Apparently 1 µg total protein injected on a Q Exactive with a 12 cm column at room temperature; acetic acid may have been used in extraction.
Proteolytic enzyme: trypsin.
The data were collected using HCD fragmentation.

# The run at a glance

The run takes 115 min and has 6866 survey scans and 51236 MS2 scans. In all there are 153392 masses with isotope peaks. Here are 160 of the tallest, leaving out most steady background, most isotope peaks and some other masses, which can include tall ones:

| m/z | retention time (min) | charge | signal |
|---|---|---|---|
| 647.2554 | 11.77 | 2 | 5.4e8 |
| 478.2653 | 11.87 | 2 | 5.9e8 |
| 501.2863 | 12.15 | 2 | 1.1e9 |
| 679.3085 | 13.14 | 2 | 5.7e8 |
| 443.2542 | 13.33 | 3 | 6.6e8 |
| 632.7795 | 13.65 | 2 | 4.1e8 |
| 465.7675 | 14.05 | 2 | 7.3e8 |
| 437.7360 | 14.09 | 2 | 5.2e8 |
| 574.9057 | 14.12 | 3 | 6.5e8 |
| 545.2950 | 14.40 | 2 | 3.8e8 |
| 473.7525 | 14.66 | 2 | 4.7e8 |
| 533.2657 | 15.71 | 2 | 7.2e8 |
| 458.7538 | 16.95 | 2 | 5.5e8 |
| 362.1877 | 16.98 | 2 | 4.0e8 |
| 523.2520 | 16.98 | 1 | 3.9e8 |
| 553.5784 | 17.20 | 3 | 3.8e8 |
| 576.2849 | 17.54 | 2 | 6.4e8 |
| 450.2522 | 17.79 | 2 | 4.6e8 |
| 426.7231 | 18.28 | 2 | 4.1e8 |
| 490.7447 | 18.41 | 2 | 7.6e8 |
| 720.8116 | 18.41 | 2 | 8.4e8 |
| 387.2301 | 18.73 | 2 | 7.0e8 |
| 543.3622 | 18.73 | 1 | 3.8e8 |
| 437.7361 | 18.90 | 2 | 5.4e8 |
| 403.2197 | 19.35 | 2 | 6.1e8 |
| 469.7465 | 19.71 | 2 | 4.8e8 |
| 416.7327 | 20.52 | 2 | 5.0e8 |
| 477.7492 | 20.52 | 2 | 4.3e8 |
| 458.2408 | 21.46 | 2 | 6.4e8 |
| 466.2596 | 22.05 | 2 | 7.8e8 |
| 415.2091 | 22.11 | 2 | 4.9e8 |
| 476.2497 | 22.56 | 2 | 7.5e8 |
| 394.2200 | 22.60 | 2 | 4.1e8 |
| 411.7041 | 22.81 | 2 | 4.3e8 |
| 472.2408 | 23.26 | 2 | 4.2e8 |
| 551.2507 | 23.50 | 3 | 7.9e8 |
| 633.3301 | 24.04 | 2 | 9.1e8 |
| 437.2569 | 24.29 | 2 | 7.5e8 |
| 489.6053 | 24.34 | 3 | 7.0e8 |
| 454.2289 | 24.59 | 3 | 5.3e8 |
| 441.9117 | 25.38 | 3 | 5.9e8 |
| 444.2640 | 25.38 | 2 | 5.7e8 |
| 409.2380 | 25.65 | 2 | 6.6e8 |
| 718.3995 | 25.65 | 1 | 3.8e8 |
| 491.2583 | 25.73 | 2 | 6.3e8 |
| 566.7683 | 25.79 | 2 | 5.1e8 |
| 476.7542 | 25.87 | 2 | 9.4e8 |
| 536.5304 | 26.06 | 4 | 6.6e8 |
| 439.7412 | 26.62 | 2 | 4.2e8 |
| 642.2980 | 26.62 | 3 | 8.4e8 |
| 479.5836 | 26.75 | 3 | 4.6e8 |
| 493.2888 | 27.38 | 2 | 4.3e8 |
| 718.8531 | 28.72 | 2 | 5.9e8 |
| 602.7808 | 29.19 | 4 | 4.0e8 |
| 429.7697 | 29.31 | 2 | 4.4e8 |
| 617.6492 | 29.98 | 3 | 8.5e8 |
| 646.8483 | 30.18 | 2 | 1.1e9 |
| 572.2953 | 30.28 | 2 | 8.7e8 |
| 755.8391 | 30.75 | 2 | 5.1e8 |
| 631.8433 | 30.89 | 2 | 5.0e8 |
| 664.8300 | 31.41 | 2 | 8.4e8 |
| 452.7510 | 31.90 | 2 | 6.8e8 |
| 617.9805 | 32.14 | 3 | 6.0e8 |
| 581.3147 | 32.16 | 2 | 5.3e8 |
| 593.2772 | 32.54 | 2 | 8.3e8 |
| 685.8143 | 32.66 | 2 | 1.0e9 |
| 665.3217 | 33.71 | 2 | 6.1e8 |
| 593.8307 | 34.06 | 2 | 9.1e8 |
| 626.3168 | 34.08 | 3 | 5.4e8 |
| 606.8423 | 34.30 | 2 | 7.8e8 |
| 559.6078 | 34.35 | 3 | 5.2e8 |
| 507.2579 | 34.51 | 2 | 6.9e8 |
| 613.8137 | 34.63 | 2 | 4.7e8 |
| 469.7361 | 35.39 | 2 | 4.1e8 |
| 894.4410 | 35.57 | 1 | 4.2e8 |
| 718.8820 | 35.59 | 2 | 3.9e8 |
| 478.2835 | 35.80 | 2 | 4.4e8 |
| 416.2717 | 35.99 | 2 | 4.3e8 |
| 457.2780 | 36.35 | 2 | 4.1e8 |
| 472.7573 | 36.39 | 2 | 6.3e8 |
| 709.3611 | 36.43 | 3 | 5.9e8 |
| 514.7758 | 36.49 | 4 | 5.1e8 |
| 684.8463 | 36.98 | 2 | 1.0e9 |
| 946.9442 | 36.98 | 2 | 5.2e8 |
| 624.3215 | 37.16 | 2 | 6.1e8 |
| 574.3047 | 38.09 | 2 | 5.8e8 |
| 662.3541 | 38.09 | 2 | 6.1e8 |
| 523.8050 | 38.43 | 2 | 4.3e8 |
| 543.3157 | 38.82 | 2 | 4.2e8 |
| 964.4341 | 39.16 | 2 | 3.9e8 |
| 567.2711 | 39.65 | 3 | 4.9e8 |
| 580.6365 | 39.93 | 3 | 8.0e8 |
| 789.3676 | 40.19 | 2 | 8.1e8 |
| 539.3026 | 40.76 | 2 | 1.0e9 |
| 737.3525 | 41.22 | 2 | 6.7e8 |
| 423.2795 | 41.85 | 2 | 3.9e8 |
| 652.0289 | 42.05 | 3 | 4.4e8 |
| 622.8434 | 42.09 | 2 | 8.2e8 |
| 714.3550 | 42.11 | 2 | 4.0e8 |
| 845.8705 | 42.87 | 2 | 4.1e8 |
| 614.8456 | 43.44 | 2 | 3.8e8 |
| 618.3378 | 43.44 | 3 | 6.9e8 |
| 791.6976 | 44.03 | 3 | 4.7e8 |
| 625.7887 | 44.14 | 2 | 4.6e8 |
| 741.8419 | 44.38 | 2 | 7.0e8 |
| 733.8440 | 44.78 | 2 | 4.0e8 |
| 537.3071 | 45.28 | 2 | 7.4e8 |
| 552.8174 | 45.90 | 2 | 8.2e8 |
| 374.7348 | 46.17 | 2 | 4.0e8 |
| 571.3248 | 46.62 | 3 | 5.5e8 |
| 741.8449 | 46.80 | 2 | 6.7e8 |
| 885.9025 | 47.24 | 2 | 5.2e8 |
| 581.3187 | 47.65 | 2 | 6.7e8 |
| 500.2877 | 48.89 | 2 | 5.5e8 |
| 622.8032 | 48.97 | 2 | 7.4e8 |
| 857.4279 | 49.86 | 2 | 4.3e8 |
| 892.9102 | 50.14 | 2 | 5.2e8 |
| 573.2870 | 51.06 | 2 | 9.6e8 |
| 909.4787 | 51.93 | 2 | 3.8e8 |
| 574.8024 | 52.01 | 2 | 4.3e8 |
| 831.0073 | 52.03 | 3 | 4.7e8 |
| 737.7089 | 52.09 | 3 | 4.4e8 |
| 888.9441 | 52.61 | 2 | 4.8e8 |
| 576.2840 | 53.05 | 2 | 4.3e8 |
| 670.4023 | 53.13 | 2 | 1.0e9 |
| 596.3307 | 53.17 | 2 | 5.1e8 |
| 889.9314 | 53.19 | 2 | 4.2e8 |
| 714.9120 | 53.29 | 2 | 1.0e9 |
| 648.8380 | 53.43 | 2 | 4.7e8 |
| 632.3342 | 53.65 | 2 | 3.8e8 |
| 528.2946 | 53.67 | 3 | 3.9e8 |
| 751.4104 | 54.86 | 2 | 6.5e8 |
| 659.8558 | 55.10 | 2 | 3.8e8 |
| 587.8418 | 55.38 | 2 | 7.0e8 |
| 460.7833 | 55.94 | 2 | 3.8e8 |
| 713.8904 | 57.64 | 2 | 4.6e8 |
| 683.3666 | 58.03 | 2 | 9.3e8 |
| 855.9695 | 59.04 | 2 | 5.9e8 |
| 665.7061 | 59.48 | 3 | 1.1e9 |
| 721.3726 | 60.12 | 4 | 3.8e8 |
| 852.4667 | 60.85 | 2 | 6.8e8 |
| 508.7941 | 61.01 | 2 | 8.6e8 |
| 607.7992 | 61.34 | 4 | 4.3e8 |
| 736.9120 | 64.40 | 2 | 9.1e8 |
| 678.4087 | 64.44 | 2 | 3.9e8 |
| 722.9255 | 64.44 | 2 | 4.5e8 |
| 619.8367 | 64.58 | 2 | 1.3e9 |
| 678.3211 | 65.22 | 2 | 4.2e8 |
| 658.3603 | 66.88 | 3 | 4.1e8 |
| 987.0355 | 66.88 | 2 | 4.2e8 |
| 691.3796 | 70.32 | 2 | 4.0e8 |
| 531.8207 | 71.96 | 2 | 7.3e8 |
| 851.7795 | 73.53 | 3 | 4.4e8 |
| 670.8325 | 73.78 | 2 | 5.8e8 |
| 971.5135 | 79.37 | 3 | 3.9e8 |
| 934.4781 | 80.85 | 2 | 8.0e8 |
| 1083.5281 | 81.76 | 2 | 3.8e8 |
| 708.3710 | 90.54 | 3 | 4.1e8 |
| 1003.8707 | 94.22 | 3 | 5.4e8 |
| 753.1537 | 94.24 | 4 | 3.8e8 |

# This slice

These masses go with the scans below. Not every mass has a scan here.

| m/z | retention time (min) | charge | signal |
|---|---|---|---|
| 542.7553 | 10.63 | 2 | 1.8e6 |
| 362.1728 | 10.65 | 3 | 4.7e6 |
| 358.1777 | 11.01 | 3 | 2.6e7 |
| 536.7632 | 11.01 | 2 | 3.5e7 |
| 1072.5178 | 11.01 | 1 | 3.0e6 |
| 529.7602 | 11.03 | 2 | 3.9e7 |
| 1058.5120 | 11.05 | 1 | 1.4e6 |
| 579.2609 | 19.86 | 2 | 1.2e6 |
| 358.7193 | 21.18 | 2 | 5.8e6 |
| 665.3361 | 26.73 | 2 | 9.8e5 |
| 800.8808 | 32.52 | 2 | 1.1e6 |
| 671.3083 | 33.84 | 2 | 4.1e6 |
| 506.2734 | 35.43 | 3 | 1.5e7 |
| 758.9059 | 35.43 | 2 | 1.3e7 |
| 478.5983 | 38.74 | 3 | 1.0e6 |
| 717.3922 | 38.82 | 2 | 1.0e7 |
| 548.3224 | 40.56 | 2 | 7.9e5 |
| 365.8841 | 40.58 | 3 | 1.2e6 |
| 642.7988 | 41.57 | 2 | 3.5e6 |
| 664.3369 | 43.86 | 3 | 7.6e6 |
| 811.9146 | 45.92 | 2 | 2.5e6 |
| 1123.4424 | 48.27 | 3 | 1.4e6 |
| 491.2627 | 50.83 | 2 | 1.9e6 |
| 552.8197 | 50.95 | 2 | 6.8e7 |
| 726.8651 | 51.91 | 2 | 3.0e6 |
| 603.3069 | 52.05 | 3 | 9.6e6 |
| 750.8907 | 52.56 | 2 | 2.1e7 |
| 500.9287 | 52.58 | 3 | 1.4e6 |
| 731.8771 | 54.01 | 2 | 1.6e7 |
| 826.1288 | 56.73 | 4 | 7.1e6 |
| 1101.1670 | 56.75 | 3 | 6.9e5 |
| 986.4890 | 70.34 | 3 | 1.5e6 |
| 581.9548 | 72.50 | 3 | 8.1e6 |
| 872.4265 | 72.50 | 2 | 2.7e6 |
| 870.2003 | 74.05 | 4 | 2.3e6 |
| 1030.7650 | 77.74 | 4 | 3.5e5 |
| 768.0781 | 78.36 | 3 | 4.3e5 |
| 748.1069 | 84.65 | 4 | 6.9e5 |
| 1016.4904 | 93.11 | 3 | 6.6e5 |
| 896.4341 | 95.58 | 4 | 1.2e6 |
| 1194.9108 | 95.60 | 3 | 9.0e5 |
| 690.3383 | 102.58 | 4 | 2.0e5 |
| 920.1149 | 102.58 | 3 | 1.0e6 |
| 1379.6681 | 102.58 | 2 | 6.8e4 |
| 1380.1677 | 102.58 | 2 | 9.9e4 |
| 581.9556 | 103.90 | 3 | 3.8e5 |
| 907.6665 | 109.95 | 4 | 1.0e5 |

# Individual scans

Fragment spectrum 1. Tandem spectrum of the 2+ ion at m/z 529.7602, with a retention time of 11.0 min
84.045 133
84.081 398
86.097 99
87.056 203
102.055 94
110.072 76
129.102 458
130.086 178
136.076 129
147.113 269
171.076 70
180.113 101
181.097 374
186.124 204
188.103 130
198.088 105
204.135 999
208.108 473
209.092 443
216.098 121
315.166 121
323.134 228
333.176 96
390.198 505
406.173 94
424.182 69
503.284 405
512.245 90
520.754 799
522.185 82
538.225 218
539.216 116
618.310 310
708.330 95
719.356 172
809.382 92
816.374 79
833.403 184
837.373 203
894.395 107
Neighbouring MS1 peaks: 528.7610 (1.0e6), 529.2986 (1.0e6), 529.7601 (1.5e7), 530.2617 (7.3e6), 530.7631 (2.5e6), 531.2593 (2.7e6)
Top hit: QPNTDLGEGK
ID confidence: near certain
Not ruled out: none close
Interpreted peaks: E-H2O immonium (84.045); K-NH3 immonium (84.081); L/I immonium (86.097); N immonium (87.056); E immonium (102.055); y1-H2O (129.102); y1-NH3 (130.086); y1 (147.113); y2-H2O (186.124); NT-CO internal (188.103); NT-H2O internal (198.088); y2 (204.135); b2-H2O (208.108); b2-NH3 (209.092); NT internal (216.098); y3-H2O (315.166); b3-NH3 (323.134); y3 (333.176); y4 (390.198); b4-NH3 (424.182); y5 (503.284); precursor-H2O²⁺ (520.754); b5-H2O (538.225); b5-NH3 (539.216); y6 (618.310); b7-H2O (708.330); y7 (719.356); y8-NH3 (816.374); y8 (833.403); b8-H2O (837.373); b9-H2O (894.395)

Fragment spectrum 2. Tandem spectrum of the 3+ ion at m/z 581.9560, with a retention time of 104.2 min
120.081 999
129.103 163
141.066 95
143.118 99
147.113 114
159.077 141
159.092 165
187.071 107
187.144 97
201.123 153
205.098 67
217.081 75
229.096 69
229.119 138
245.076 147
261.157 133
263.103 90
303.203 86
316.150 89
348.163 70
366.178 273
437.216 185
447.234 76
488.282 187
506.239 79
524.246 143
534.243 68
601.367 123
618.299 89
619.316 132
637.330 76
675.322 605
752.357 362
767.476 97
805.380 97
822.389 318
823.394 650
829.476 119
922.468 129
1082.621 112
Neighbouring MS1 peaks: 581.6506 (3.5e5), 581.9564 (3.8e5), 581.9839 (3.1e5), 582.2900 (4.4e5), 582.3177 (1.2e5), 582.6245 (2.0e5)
Top hit: DLHASLDAVFGGNWNK
ID confidence: near certain
Not ruled out: none close
Interpreted peaks: F immonium (120.081); y1-H2O (129.103); AS-H2O internal (141.066); y1 (147.113); AS internal (159.077); W immonium (159.092); DA internal (187.071); a2 (201.123); FG internal (205.098); b2 (229.119); y2 (261.157); SLD internal (316.150); b3-H2O (348.163); b3 (366.178); b4 (437.216); y3 (447.234); b5-H2O (506.239); b5 (524.246); y5 (618.299); b6-H2O (619.316); b6 (637.330); y6 (675.322); b7 (752.357); b8-H2O (805.380); y7 (822.389); b8 (823.394); b9 (922.468)

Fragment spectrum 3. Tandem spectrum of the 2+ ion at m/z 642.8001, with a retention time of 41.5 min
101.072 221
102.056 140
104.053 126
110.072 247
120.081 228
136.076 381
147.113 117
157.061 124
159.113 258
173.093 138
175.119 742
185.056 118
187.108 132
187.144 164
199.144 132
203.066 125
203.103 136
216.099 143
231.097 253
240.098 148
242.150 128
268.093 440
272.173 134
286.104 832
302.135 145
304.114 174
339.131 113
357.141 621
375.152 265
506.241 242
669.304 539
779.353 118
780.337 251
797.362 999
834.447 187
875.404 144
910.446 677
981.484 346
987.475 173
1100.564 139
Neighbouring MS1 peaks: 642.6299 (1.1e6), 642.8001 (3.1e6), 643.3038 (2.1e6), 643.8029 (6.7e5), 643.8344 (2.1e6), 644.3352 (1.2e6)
Top hit: DSTAIQYCIDR
ID confidence: near certain
Not ruled out: none close
Interpreted peaks: Q immonium (101.072); Y immonium (136.076); TA internal (173.093); y1 (175.119); b2-H2O (185.056); b2 (203.066); IQ internal (242.150); b3-H2O (286.104); b3 (304.114); b4-H2O (357.141); b4 (375.152); y4 (506.241); y5 (669.304); b7 (779.353); y6-NH3 (780.337); y6 (797.362); y7 (910.446); y8 (981.484)

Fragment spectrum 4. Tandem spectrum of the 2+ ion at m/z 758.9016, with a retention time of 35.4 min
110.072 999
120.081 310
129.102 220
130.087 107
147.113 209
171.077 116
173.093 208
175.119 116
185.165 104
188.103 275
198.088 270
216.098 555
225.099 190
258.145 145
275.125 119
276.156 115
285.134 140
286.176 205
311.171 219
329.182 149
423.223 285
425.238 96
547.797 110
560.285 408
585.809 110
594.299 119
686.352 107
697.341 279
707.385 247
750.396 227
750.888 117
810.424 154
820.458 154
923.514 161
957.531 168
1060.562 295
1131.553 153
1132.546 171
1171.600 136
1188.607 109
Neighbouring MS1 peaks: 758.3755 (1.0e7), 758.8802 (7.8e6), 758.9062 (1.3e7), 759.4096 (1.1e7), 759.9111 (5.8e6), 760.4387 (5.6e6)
Top hit: NTIQHLIHHFEK
ID confidence: very likely
Not ruled out: none close
Interpreted peaks: H immonium (110.072); F immonium (120.081); y1-H2O (129.102); y1-NH3 (130.087); y1 (147.113); a2 (188.103); b2-H2O (198.088); b2 (216.098); y2-H2O (258.145); HH internal (275.125); y2 (276.156); HF internal (285.134); b3-H2O (311.171); b3 (329.182); y3 (423.223); b9²⁺ (547.797); y4 (560.285); y9-H2O²⁺ (585.809); b5 (594.299); y5 (697.341); b6 (707.385); precursor-NH3²⁺ (750.396); y6 (810.424); b7 (820.458); y7 (923.514); b8 (957.531); y8 (1060.562); y9-NH3 (1171.600)

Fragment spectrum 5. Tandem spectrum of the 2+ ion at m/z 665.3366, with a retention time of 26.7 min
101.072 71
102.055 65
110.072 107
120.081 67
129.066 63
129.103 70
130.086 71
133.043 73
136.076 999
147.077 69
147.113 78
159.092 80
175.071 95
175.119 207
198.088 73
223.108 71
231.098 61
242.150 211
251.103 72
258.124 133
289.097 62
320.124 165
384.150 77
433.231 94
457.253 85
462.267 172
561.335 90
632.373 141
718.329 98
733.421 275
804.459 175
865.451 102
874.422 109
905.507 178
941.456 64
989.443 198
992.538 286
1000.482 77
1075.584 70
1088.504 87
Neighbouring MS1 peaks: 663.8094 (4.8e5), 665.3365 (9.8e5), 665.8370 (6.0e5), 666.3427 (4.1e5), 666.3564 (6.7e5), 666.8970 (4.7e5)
Top hit: SSYSTATAVSISR
ID confidence: near certain
Not ruled out: none close
Interpreted peaks: Y immonium (136.076); a2 (147.077); b2 (175.071); y1 (175.119); SY-CO internal (223.108); SY internal (251.103); b3-H2O (320.124); y4 (462.267); y5 (561.335); y6 (632.373); y7 (733.421); y8 (804.459); y9 (905.507); y10 (992.538)

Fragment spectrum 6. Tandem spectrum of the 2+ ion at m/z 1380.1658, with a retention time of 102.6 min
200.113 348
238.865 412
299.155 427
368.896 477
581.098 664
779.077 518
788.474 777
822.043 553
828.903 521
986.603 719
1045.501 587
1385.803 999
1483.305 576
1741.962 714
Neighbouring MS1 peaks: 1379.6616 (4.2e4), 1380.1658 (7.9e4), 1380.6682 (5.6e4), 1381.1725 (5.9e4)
Top hit: GEYC(+57.02)MFNDDIQGTAAVVVAGLLASTR with an M+1 precursor
ID confidence: toss-up
Not ruled out: none close
Interpreted peaks: y8 (788.474); y10 (986.603); y15 (1385.803); y18 (1741.962)

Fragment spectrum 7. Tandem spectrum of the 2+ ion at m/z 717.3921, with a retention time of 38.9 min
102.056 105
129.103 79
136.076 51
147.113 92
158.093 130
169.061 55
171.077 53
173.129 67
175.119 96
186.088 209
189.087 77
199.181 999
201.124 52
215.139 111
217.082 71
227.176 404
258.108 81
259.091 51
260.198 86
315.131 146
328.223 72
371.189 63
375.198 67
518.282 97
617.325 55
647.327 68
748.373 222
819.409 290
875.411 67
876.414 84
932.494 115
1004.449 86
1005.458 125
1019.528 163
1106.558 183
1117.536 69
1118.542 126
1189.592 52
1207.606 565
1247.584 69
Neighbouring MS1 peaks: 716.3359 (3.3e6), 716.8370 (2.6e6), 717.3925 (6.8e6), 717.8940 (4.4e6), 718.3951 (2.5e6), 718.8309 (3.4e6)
Top hit: IITSSLATEEELK
ID confidence: near certain
Not ruled out: none close
Interpreted peaks: E immonium (102.056); y1-H2O (129.103); y1 (147.113); TS-H2O internal (171.077); SL-CO internal (173.129); TS internal (189.087); a2 (199.181); SL internal (201.124); IT internal (215.139); b2 (227.176); EE internal (259.091); y2 (260.198); b3 (328.223); y4 (518.282); y5 (647.327); y6 (748.373); y7 (819.409); y8 (932.494); y9 (1019.528); y10 (1106.558); y11-H2O (1189.592); y11 (1207.606)

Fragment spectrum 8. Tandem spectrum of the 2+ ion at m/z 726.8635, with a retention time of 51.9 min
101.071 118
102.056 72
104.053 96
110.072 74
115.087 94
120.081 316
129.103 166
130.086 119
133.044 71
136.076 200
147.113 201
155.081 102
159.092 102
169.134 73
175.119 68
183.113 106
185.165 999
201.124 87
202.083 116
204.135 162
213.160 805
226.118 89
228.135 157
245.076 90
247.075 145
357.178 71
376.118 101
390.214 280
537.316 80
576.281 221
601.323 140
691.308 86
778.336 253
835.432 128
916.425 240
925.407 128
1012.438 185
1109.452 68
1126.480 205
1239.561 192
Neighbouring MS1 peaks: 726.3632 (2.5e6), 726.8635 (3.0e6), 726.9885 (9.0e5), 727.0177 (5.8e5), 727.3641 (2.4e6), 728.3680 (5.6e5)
Top hit: unassigned

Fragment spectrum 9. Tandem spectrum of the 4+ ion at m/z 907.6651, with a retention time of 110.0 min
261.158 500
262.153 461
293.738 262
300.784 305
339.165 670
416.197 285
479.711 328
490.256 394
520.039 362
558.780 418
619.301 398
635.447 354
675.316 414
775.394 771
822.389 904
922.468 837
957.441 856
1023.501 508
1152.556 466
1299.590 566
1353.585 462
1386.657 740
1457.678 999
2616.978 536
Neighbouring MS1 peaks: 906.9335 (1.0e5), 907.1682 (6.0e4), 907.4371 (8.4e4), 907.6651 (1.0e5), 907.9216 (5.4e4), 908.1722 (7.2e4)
Top hit: YDSVC(+57.02)HTPDGVRPIMGQWMSEEQFGVELDSR with an M+2 precursor
ID confidence: toss-up
Not ruled out: none close
Interpreted peaks: y2 (262.153); y4 (490.256); y5 (619.301); y7 (775.394); y8 (922.468); b17²⁺ (957.441)

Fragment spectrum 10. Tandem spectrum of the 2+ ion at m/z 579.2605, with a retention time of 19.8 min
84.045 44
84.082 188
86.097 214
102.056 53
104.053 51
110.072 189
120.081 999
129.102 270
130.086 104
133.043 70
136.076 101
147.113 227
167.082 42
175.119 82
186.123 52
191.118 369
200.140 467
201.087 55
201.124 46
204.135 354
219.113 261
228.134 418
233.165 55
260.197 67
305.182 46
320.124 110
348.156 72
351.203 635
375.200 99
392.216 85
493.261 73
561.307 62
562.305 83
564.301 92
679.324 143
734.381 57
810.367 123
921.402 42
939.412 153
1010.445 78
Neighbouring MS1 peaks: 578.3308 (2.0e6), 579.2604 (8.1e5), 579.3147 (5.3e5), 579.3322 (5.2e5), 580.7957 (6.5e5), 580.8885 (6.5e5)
Top hit: FAEMDATSSAK
ID confidence: near certain
Not ruled out: none close
Interpreted peaks: E-H2O immonium (84.045); K-NH3 immonium (84.082); E immonium (102.056); M immonium (104.053); F immonium (120.081); y1-H2O (129.102); y1-NH3 (130.086); y1 (147.113); a2 (191.118); y2-H2O (200.140); AE internal (201.087); y2-NH3 (201.124); b2 (219.113); y3 (305.182); b3 (348.156); y4 (392.216); y5 (493.261); y6 (564.301); y7 (679.324); y8 (810.367); y9-H2O (921.402); y9 (939.412); y10 (1010.445)

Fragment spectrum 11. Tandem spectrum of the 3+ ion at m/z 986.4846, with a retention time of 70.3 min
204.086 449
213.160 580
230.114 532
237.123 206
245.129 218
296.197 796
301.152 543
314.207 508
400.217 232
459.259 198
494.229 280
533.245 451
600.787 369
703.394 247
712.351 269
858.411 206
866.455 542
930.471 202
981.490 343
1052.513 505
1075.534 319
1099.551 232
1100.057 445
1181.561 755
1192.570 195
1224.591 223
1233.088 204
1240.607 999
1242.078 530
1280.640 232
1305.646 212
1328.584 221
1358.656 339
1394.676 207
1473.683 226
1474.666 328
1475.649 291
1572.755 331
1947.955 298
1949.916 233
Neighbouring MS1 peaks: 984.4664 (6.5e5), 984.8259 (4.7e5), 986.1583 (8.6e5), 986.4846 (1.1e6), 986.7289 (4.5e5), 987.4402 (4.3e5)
Top hit: VLTYPPSN(+0.98)HPLDEVNVEADYAINMVR
ID confidence: likely
Not ruled out: VLTYPPSNHPLDEVNVEADYAINMVR with an M+1 precursor - long shot
Interpreted peaks under the best match: b2 (213.160); b3-H2O (296.197); b3 (314.207); b4-H2O (459.259); y6 (703.394); y7 (866.455); y8 (981.490); y9 (1052.513); y10 (1181.561); y21²⁺ (1192.570); y11 (1280.640); y12 (1394.676); y17 (1947.955)

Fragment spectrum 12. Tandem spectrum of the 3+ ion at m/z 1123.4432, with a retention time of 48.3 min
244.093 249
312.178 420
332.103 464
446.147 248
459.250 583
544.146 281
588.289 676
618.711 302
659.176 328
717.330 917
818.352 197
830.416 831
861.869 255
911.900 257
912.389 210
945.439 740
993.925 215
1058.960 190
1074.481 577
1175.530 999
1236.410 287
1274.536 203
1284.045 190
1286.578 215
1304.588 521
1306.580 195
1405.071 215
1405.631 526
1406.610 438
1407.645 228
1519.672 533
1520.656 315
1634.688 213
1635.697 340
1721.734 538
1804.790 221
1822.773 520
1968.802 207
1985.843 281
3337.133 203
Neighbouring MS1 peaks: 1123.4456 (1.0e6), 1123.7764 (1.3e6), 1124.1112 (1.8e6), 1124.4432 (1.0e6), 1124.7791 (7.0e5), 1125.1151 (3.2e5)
Top hit: C(+57.02)GNNDDESTNEFYTSDNTETEDIEEFHR
ID confidence: near certain
Not ruled out: none close
Interpreted peaks: NE internal (244.093); y2 (312.178); b3 (332.103); b4 (446.147); y3 (459.250); b5-NH3 (544.146); y4 (588.289); b6-NH3 (659.176); y5 (717.330); y6 (830.416); y15²⁺ (911.900); y7 (945.439); y8 (1074.481); y9 (1175.530); b11 (1236.410); y10-H2O (1286.578); y10 (1304.588); y11 (1405.631); y12 (1519.672); y13 (1634.688); y13 13C (1635.697); y14 (1721.734); y15-H2O (1804.790); y15 (1822.773); y16-NH3 (1968.802); y16 (1985.843)

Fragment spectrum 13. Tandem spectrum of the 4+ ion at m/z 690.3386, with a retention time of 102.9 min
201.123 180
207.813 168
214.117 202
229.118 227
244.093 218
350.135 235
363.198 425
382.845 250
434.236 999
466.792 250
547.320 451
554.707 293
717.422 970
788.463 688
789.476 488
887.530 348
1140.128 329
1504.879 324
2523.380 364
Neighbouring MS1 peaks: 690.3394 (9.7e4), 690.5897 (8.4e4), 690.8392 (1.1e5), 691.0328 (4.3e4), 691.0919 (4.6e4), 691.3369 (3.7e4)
Top hit: GEYC(+57.02)MFNDDIQGTAAVVVAGLLASTR
ID confidence: very likely
Not ruled out: none close
Interpreted peaks: DI-CO internal (201.123); DI internal (229.118); b3 (350.135); y3 (363.198); y4 (434.236); y5 (547.320); y7 (717.422); y8 (788.463); y9 (887.530)

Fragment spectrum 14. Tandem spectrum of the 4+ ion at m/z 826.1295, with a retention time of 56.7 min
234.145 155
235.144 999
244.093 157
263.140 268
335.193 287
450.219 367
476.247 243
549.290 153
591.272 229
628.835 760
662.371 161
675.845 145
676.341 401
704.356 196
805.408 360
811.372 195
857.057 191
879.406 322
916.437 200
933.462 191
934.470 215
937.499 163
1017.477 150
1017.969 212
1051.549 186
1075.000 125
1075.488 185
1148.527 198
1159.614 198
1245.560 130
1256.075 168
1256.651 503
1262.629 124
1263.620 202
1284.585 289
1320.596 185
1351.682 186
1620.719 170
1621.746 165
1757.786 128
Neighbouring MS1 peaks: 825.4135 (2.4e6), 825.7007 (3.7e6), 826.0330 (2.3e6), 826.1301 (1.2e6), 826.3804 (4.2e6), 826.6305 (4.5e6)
Top hit: VYGSAANAGSQFDYIHGMDEHNFQLVDTSK
ID confidence: near certain
Not ruled out: none close
Interpreted peaks: y2 (234.145); a2 (235.144); b2 (263.140); y3 (335.193); y4 (450.219); y5 (549.290); y6 (662.371); y15²⁺ (879.406); y8 (937.499); y17²⁺ (1017.477); y9 (1051.549); y18²⁺ (1075.000); y19²⁺ (1148.527); y21²⁺ (1256.075); y22²⁺ (1284.585); y14 (1620.719); y15 (1757.786)

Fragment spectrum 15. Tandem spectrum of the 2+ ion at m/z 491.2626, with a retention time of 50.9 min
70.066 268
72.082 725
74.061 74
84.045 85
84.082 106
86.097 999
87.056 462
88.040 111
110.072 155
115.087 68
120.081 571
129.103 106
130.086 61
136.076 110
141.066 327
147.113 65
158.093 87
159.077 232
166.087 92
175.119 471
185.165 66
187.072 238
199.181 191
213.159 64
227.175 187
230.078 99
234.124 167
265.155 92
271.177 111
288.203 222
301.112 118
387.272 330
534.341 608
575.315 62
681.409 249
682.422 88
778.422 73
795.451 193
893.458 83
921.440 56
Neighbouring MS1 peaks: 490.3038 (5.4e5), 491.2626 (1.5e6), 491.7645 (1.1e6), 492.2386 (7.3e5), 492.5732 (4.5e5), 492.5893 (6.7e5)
Top hit: ADNFFVLR
ID confidence: near certain
Not ruled out: none close
Interpreted peaks: V immonium (72.082); L/I immonium (86.097); N immonium (87.056); D immonium (88.040); F immonium (120.081); y1-NH3 (158.093); a2 (159.077); y1 (175.119); VL-CO internal (185.165); b2 (187.072); VL internal (213.159); DN internal (230.078); y2-NH3 (271.177); y2 (288.203); b3 (301.112); y3 (387.272); y4 (534.341); y5 (681.409); y6-NH3 (778.422); y6 (795.451); y7-NH3 (893.458)

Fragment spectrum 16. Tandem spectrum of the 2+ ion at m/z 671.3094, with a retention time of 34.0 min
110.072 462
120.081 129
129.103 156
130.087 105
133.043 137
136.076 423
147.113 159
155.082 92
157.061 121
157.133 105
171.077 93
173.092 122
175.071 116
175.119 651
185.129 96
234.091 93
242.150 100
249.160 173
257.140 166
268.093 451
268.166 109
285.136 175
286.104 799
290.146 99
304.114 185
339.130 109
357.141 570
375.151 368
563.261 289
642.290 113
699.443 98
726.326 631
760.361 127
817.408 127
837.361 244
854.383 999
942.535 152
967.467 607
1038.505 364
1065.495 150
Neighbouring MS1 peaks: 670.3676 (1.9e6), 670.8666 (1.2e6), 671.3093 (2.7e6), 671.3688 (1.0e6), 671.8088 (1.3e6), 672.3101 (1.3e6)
Against scan 3, the neutral mass is about 57.02 Da heavier. Recurring here: scan 3's b3, b4 and y1. Shifted by that mass: that scan's y4 to 563.261, y5 to 726.326, y6 to 854.383, y7 to 967.467, y8 to 1038.505.
Top hit: DSTAIQYC(+57.02)IDR
ID confidence: near certain
Not ruled out: none close
Interpreted peaks: C(cam) immonium (133.043); Y immonium (136.076); TA-H2O internal (155.082); AI-CO internal (157.133); TA internal (173.092); a2 (175.071); y1 (175.119); AI internal (185.129); IQ internal (242.150); b3-H2O (286.104); y2 (290.146); b3 (304.114); b4-H2O (357.141); b4 (375.151); y4 (563.261); y5 (726.326); y6-NH3 (837.361); y6 (854.383); y7 (967.467); y8 (1038.505)

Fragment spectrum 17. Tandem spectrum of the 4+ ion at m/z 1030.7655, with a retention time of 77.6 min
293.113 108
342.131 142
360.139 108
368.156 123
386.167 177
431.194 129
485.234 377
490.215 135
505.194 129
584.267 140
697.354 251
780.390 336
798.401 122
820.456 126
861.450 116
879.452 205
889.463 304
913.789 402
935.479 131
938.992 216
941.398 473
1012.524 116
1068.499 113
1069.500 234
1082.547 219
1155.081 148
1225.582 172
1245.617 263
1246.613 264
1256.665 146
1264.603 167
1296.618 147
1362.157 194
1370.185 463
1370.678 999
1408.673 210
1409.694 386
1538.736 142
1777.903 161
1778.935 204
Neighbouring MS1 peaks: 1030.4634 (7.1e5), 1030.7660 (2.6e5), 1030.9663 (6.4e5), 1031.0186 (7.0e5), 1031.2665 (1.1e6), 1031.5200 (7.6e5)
Top hit: EGAQVPLDGSNITVPGFENGNFVGPTILAGVKPNMTC(+57.02)YR
ID confidence: very likely
Not ruled out: none close
Interpreted peaks: b4-H2O (368.156); b4 (386.167); PGFE internal (431.194); b5 (485.234); PLDGSN internal (584.267); y16²⁺ (889.463); y25³⁺ (913.789); y17²⁺ (938.992); y7 (941.398); y18²⁺ (1012.524); b11 (1068.499); y8 (1069.500); y21²⁺ (1155.081); y10 (1225.582); y35³⁺ (1245.617); b13-H2O (1264.603); y11 (1296.618); y25²⁺ (1370.185); y25²⁺ 13C (1370.678); y12 (1409.694); y16 (1777.903)
Another precursor seems to contribute: EETYEYYFDGDFLIQK, charge 2, m/z 1030.46; its peaks: b3 (360.139); y7 (820.456); y8 (935.479); y9 (1082.547); y11 (1408.673)

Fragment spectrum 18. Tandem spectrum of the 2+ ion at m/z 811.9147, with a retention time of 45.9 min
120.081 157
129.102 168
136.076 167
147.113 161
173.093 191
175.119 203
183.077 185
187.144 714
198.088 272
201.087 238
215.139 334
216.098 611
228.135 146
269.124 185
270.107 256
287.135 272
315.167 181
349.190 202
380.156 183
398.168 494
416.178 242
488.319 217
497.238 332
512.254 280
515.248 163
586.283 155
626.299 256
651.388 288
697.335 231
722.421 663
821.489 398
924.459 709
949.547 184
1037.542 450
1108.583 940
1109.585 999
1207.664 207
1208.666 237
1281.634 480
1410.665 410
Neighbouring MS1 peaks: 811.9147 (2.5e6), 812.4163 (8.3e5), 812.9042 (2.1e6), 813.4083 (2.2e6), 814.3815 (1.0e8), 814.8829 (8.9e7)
Top hit: EASQVAILNANYMAK
ID confidence: near certain
Not ruled out: none close
Interpreted peaks: y1-H2O (129.102); Y immonium (136.076); y1 (147.113); a2 (173.093); b2-H2O (183.077); SQ-H2O internal (198.088); b2 (201.087); SQ internal (216.098); QV internal (228.135); ASQ-H2O internal (269.124); b3-H2O (270.107); ASQ internal (287.135); SQV internal (315.167); y3 (349.190); b4-H2O (398.168); b4 (416.178); b5-H2O (497.238); y4 (512.254); b5 (515.248); b6 (586.283); y5 (626.299); y6 (697.335); y8 (924.459); y9 (1037.542); y10 (1108.583); y10 13C (1109.585); y11 (1207.664); y11 13C (1208.666)

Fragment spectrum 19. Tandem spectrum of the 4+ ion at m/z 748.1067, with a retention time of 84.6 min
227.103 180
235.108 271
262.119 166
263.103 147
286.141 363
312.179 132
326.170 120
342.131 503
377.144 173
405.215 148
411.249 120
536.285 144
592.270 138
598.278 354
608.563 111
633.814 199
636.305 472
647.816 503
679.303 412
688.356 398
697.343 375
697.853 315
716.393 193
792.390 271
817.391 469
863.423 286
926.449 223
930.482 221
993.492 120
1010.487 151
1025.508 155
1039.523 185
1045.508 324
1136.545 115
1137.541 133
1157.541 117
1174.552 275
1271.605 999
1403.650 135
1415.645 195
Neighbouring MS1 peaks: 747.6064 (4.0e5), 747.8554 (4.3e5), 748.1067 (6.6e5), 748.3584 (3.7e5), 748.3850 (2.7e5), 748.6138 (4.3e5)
Top hit: GLDFQGIEHVINFDMPEDIENYVHR with an M+2 precursor
ID confidence: likely
Not ruled out: GLDFQGIEHVIN(+0.98)FDMPEDIENYVHR with an M+1 precursor - long shot
Interpreted peaks under the best match: b3 (286.141); y2 (312.179); PED internal (342.131); NFD internal (377.144); y3 (411.249); y10²⁺ (636.305); y5 (688.356); y6 (817.391); y7 (930.482); y8 (1045.508); y9 (1174.552); y10 (1271.605)

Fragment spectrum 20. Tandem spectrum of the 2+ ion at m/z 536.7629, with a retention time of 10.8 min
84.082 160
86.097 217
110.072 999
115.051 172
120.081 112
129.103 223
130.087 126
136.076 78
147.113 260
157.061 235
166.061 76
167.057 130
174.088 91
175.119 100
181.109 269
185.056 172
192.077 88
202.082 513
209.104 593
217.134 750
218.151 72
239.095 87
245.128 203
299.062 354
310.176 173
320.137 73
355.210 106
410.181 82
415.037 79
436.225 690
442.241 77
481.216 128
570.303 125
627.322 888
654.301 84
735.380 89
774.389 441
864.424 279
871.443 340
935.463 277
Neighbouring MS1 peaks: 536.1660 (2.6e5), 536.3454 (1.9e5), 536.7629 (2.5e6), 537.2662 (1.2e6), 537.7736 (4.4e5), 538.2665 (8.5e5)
Top hit: SNPFGGASHAK
ID confidence: near certain
Not ruled out: none close
Interpreted peaks: K-NH3 immonium (84.082); H immonium (110.072); GG internal (115.051); F immonium (120.081); y1-H2O (129.103); y1-NH3 (130.087); y1 (147.113); a2 (174.088); HA-CO internal (181.109); b2-NH3 (185.056); b2 (202.082); HA internal (209.104); PF-CO internal (217.134); y2 (218.151); PF internal (245.128); y3 (355.210); y9²⁺ (436.225); y4 (442.241); y6 (570.303); y7 (627.322); y8 (774.389); y9 (871.443)

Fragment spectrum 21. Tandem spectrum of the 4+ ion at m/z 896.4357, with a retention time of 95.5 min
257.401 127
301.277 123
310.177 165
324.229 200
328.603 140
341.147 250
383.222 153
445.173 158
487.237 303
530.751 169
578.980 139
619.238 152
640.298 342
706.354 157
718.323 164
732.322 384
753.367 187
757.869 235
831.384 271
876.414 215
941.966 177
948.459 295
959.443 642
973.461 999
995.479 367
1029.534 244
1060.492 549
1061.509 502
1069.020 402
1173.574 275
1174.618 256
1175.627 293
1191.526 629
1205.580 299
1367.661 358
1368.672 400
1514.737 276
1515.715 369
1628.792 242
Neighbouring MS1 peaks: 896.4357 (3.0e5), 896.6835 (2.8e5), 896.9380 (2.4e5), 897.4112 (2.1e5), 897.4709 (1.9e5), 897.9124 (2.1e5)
Top hit: LPNEDYVQLTSDAFAQYLFGHSSVFINSEYK
ID confidence: very likely
Not ruled out: none close
Interpreted peaks: y2 (310.177); PNE internal (341.147); PNEDY internal (619.238); y5 (640.298); b6 (732.322); y6 (753.367); y13²⁺ (757.869); b7 (831.384); b8 (959.443); y17²⁺ (995.479); y18-NH3²⁺ (1060.492); y18²⁺ (1069.020); b10 (1173.574); b21²⁺ (1205.580); y12 (1367.661); y12 13C (1368.672); y13 (1514.737)
Another precursor seems to contribute: YGAGPLFNQILPLLMSPSLEDQER, charge 3, m/z 896.80; its peaks: b7 (706.354); b9 (948.459); y8 (973.461); y10 (1191.526)

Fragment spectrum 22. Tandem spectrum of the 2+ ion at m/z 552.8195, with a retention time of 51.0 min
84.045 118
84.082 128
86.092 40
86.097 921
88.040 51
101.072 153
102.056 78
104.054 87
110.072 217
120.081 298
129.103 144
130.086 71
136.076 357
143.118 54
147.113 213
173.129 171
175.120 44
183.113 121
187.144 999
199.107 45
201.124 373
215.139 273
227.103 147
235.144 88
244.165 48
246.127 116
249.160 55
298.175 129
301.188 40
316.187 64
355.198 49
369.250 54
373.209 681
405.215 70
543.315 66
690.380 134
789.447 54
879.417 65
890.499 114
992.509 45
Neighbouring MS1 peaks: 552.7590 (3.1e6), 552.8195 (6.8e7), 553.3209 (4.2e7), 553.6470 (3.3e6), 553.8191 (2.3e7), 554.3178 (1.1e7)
Top hit: TLTVFGIPEK
ID confidence: near certain
Not ruled out: none close
Interpreted peaks: E-H2O immonium (84.045); K-NH3 immonium (84.082); L/I immonium (86.097); E immonium (102.056); F immonium (120.081); y1-H2O (129.103); y1-NH3 (130.086); y1 (147.113); TV-CO internal (173.129); TV-H2O internal (183.113); a2 (187.144); PE-CO internal (199.107); TV internal (201.124); b2 (215.139); PE internal (227.103); b3-H2O (298.175); b3 (316.187); y3-H2O (355.198); y3 (373.209); TVFG internal (405.215); y5 (543.315); y6 (690.380); y7 (789.447); y8 (890.499)

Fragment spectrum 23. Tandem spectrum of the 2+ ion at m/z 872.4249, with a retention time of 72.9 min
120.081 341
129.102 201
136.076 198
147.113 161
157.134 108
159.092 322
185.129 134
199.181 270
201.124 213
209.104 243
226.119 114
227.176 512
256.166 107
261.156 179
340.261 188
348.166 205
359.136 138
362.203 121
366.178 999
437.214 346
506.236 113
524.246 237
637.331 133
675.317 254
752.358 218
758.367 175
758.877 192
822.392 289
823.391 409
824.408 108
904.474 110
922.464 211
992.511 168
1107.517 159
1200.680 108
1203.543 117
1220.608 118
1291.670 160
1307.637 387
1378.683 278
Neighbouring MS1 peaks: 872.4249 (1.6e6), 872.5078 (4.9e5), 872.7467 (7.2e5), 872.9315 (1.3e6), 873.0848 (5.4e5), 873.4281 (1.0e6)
The same neutral mass as scan 2, at another charge, but 31 min earlier. Recurring here: that scan's b6, b7, b8, b9, y1, y2, y6 and y7.
Top hit: DLHASLDAVFGGNWNK
ID confidence: near certain
Not ruled out: none close
Interpreted peaks: F immonium (120.081); y1-H2O (129.102); y1 (147.113); W immonium (159.092); a2 (201.124); HA internal (209.104); y2 (261.156); b3-H2O (348.166); b3 (366.178); b4 (437.214); b5-H2O (506.236); b5 (524.246); b6 (637.331); y6 (675.317); b7 (752.358); y14²⁺ (758.367); y7 (822.392); b8 (823.391); b9 (922.464); y10 (1107.517); y11 (1220.608); y12 (1307.637); y13 (1378.683)

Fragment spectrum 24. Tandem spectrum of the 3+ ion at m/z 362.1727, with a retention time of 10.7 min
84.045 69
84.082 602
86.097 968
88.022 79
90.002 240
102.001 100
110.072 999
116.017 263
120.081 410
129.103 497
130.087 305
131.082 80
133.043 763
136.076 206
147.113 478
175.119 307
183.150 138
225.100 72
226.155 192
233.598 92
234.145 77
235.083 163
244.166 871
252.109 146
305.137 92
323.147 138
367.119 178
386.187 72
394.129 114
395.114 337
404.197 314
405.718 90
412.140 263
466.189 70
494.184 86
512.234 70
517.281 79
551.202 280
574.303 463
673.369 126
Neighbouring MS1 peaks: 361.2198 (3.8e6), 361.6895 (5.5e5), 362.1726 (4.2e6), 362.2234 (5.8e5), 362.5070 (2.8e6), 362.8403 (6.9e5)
Top hit: C(+57.02)NHVGLC(+57.02)PK
ID confidence: near certain
Not ruled out: none close
Interpreted peaks: K-NH3 immonium (84.082); L/I immonium (86.097); H immonium (110.072); y1-H2O (129.103); y1-NH3 (130.087); a1 (133.043); y1 (147.113); y2-H2O (226.155); y2 (244.166); NH internal (252.109); y3-H2O (386.187); b3-H2O (394.129); b3-NH3 (395.114); y3 (404.197); y7²⁺ (405.718); b3 (412.140); b4-NH3 (494.184); y4 (517.281); b5-NH3 (551.202); y5 (574.303); y6 (673.369)

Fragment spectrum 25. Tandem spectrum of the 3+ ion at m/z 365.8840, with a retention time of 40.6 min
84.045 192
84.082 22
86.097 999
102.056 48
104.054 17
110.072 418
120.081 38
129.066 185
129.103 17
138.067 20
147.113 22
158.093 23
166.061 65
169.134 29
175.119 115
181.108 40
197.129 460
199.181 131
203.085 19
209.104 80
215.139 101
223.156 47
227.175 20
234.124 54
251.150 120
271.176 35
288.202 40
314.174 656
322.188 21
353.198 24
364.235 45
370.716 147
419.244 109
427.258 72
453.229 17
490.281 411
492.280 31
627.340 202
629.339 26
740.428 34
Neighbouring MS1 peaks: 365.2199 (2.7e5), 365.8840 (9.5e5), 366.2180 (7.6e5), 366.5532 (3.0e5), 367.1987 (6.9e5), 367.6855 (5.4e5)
Top hit: EILLHAMIR
ID confidence: near certain
Not ruled out: none close
Interpreted peaks: E-H2O immonium (84.045); L/I immonium (86.097); a1 (102.056); M immonium (104.054); H immonium (110.072); y1-NH3 (158.093); y1 (175.119); HA-CO internal (181.108); IL-CO internal (199.181); AM internal (203.085); HA internal (209.104); a2 (215.139); LH-CO internal (223.156); IL internal (227.175); LH internal (251.150); y2-NH3 (271.176); y2 (288.202); y5²⁺ (314.174); LHA internal (322.188); LLH internal (364.235); y6²⁺ (370.716); y3 (419.244); y7²⁺ (427.258); LHAM internal (453.229); y4 (490.281); y5 (627.340); y6 (740.428)

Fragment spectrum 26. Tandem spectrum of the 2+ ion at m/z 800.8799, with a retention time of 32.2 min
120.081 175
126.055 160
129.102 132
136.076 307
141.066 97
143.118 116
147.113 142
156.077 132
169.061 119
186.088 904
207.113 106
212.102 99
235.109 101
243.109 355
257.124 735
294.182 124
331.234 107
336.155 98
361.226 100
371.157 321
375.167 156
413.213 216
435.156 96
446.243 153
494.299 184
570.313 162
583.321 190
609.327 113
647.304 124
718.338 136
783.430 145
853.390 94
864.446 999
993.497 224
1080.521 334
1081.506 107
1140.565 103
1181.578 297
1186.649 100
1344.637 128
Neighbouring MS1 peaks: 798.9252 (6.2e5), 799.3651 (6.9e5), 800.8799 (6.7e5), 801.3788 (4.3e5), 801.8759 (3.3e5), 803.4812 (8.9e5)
Top hit: ANAYTSEPSADYLAK
ID confidence: near certain
Not ruled out: none close
Interpreted peaks: y1-H2O (129.102); Y immonium (136.076); y1 (147.113); b2-NH3 (169.061); b2 (186.088); AY-CO internal (207.113); AY internal (235.109); b3 (257.124); y3 (331.234); AYT internal (336.155); PSAD internal (371.157); y4 (494.299); y5 (609.327); PSADYL internal (647.304); y8 (864.446); y9 (993.497); y10 (1080.521); y11 (1181.578); y12 (1344.637)

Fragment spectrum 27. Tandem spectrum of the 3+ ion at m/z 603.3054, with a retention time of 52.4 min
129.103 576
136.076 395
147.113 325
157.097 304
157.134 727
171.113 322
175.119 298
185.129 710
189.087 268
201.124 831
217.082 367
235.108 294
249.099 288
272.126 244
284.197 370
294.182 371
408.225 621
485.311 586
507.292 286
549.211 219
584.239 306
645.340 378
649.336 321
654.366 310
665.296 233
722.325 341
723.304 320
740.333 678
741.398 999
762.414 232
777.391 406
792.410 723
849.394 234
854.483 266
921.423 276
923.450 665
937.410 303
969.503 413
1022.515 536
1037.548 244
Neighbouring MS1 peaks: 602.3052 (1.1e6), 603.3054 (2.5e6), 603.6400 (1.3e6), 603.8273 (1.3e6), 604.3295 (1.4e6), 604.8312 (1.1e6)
Top hit: QHGSSSVGVDISFVNFK
ID confidence: near certain
Not ruled out: none close
Interpreted peaks: y1-H2O (129.103); y1 (147.113); b2-NH3 (249.099); GVD internal (272.126); y2 (294.182); y3 (408.225); y4 (507.292); b6 (584.239); y5 (654.366); b7-H2O (665.296); b8-H2O (722.325); b8-NH3 (723.304); b8 (740.333); y6 (741.398); y7 (854.483); b10-NH3 (937.410); y8 (969.503)

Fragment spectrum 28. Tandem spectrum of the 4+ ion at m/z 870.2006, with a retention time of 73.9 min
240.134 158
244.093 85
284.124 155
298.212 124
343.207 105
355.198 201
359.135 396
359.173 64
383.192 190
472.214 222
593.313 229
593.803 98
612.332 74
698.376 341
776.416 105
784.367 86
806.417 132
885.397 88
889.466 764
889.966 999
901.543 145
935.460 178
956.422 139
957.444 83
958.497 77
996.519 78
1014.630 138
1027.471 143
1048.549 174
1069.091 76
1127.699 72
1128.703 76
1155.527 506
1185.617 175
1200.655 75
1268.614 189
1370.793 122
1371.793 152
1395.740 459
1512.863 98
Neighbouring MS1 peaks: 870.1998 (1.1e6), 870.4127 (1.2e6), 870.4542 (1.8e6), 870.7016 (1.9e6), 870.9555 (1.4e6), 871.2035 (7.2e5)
Top hit: EKPNFLTQLESAENVPEGVPLHLESTFQPAR
ID confidence: very likely
Not ruled out: none close
Interpreted peaks: b2-H2O (240.134); PEG internal (284.124); y3 (343.207); b3 (355.198); PNF internal (359.173); VPEG internal (383.192); y10²⁺ (593.313); y12²⁺ (698.376); y14²⁺ (776.416); y7 (806.417); y16²⁺ (889.466); y16²⁺ 13C (889.966); y8 (935.460); b8 (958.497); y9 (1048.549); y10 (1185.617); y12 (1395.740)

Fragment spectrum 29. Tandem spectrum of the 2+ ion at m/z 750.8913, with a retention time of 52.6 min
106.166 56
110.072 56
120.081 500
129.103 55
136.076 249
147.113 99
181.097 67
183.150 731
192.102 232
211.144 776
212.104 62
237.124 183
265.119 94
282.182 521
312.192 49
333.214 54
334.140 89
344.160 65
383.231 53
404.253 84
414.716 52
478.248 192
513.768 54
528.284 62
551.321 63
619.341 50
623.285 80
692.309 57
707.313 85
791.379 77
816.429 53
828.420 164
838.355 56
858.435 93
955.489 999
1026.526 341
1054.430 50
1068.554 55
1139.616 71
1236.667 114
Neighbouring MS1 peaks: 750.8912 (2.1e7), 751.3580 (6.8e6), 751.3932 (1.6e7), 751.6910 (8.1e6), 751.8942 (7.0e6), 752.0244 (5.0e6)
Top hit: YTPLAPGSYFASVK
ID confidence: near certain
Not ruled out: none close
Interpreted peaks: F immonium (120.081); y1-H2O (129.103); Y immonium (136.076); y1 (147.113); a2 (237.124); b2 (265.119); PLA internal (282.182); TPL internal (312.192); y3 (333.214); b3-H2O (344.160); TPLA internal (383.231); y4 (404.253); y9²⁺ (478.248); y10²⁺ (513.768); b5-H2O (528.284); y5 (551.321); PGSYFA internal (623.285); y8 (858.435); y9 (955.489); y10 (1026.526); y11 (1139.616); y12 (1236.667)
Another precursor seems to contribute: IPSAVGYQPTLATDMGSMQER, charge 3, m/z 751.36; its peaks: b2 (211.144); y6 (707.313); b8 (816.429); y7 (838.355); y9 (1054.430)

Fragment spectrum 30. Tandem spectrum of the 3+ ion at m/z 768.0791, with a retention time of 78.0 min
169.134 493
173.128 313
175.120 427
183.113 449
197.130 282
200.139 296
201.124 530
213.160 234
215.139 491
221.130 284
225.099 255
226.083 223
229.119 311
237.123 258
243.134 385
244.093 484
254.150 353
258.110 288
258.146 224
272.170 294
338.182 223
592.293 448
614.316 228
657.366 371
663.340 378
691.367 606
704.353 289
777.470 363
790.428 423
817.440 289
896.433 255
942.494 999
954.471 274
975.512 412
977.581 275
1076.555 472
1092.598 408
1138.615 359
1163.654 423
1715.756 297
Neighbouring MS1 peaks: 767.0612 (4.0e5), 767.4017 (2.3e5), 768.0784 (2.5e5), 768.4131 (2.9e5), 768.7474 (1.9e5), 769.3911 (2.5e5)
Top hit: VTAINSAVEIDLTGQVVSDSVGK
ID confidence: very likely
Not ruled out: none close
Interpreted peaks: a2 (173.128); b2-H2O (183.113); b2 (201.124); b3-H2O (254.150); SAV internal (258.146); y6 (592.293); b7 (657.366); y7 (691.367); y8 (790.428); y10 (975.512); y11 (1076.555)

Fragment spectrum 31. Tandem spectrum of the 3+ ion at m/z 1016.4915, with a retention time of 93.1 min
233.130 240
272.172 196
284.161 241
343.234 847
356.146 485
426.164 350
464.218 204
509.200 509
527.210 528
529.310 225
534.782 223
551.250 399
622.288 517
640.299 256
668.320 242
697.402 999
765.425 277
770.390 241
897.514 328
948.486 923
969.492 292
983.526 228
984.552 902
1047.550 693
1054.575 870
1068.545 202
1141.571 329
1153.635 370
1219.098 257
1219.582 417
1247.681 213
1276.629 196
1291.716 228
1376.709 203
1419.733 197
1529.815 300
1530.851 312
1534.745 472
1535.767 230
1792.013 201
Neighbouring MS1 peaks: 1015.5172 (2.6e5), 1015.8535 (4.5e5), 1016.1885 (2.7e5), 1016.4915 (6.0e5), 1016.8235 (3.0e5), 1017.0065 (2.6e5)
Top hit: ESMEAMAMVNYPYPTSFLSSLPAWPVK with an M+1 precursor
ID confidence: toss-up
Not ruled out: none close
Interpreted peaks: y3 (343.234); y4 (529.310); y6 (697.402); y14²⁺ (765.425); y8 (897.514); y9 (984.552); y23-H2O²⁺ (1276.629); y14 (1529.815)

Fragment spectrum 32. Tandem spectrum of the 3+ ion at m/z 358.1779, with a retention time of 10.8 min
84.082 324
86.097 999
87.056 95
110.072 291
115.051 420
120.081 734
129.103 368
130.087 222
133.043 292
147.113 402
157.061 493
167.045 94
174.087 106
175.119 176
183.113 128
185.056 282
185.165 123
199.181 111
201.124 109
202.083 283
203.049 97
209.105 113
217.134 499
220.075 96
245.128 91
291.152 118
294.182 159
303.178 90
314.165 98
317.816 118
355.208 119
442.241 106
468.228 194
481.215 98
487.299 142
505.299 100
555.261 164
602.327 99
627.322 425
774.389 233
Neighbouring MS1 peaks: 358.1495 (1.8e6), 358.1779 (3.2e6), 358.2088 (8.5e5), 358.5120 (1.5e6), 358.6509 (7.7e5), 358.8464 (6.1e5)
Same neutral mass as scan 20, at another charge and at about the same time. Recurring here: that scan's b2, y1, y3, y4, y7 and y8.
Top hit: SNPFGGASHAK
ID confidence: near certain
Not ruled out: none close
Interpreted peaks: K-NH3 immonium (84.082); N immonium (87.056); H immonium (110.072); F immonium (120.081); y1-H2O (129.103); y1-NH3 (130.087); y1 (147.113); a2 (174.087); b2-NH3 (185.056); y2-NH3 (201.124); b2 (202.083); y9³⁺ (291.152); y7²⁺ (314.165); y3 (355.208); y4 (442.241); y7 (627.322); y8 (774.389)

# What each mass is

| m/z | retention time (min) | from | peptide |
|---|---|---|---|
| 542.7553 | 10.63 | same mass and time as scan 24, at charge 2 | C(+57.02)NHVGLC(+57.02)PK |
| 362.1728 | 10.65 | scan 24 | C(+57.02)NHVGLC(+57.02)PK |
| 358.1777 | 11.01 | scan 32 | SNPFGGASHAK |
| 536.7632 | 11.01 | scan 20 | SNPFGGASHAK |
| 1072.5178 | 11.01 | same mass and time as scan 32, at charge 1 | SNPFGGASHAK |
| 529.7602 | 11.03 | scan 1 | QPNTDLGEGK |
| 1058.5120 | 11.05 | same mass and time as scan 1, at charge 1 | QPNTDLGEGK |
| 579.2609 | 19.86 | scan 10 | FAEMDATSSAK |
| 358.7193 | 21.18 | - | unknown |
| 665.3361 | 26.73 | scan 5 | SSYSTATAVSISR |
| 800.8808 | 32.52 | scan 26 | ANAYTSEPSADYLAK |
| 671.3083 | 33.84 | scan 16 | DSTAIQYC(+57.02)IDR |
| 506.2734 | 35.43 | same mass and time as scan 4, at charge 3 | NTIQHLIHHFEK |
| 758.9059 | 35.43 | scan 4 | NTIQHLIHHFEK |
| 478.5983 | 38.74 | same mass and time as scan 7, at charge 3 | IITSSLATEEELK |
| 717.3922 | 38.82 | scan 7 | IITSSLATEEELK |
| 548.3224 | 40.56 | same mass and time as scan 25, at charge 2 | EILLHAMIR |
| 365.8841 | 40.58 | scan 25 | EILLHAMIR |
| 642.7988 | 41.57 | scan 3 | DSTAIQYCIDR |
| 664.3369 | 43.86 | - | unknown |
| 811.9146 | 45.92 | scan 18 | EASQVAILNANYMAK |
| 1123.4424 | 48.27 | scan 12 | C(+57.02)GNNDDESTNEFYTSDNTETEDIEEFHR |
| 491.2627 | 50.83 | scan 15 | ADNFFVLR |
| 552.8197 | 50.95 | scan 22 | TLTVFGIPEK |
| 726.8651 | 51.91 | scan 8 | unknown |
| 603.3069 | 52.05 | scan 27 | QHGSSSVGVDISFVNFK |
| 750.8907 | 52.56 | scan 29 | YTPLAPGSYFASVK |
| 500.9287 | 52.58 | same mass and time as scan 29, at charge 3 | YTPLAPGSYFASVK |
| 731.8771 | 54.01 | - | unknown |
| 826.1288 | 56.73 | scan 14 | VYGSAANAGSQFDYIHGMDEHNFQLVDTSK |
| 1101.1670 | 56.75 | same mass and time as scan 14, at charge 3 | VYGSAANAGSQFDYIHGMDEHNFQLVDTSK |
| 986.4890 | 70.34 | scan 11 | VLTYPPSN(+0.98)HPLDEVNVEADYAINMVR (uncertain) |
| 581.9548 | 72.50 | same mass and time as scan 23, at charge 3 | DLHASLDAVFGGNWNK |
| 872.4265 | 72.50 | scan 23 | DLHASLDAVFGGNWNK |
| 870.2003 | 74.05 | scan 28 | EKPNFLTQLESAENVPEGVPLHLESTFQPAR |
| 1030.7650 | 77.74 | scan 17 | EGAQVPLDGSNITVPGFENGNFVGPTILAGVKPNMTC(+57.02)YR |
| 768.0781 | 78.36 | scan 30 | VTAINSAVEIDLTGQVVSDSVGK |
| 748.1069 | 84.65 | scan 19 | GLDFQGIEHVINFDMPEDIENYVHR with an M+2 precursor (uncertain) |
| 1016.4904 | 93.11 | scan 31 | ESMEAMAMVNYPYPTSFLSSLPAWPVK with an M+1 precursor (uncertain) |
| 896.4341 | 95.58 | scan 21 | LPNEDYVQLTSDAFAQYLFGHSSVFINSEYK |
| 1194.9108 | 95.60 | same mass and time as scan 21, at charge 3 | LPNEDYVQLTSDAFAQYLFGHSSVFINSEYK |
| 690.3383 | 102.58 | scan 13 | GEYC(+57.02)MFNDDIQGTAAVVVAGLLASTR |
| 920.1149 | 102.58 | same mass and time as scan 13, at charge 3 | GEYC(+57.02)MFNDDIQGTAAVVVAGLLASTR |
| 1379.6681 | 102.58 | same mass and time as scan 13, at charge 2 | GEYC(+57.02)MFNDDIQGTAAVVVAGLLASTR |
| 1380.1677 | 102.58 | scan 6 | GEYC(+57.02)MFNDDIQGTAAVVVAGLLASTR with an M+1 precursor (uncertain) |
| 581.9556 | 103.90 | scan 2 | DLHASLDAVFGGNWNK |
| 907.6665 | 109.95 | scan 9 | YDSVC(+57.02)HTPDGVRPIMGQWMSEEQFGVELDSR with an M+2 precursor (uncertain) |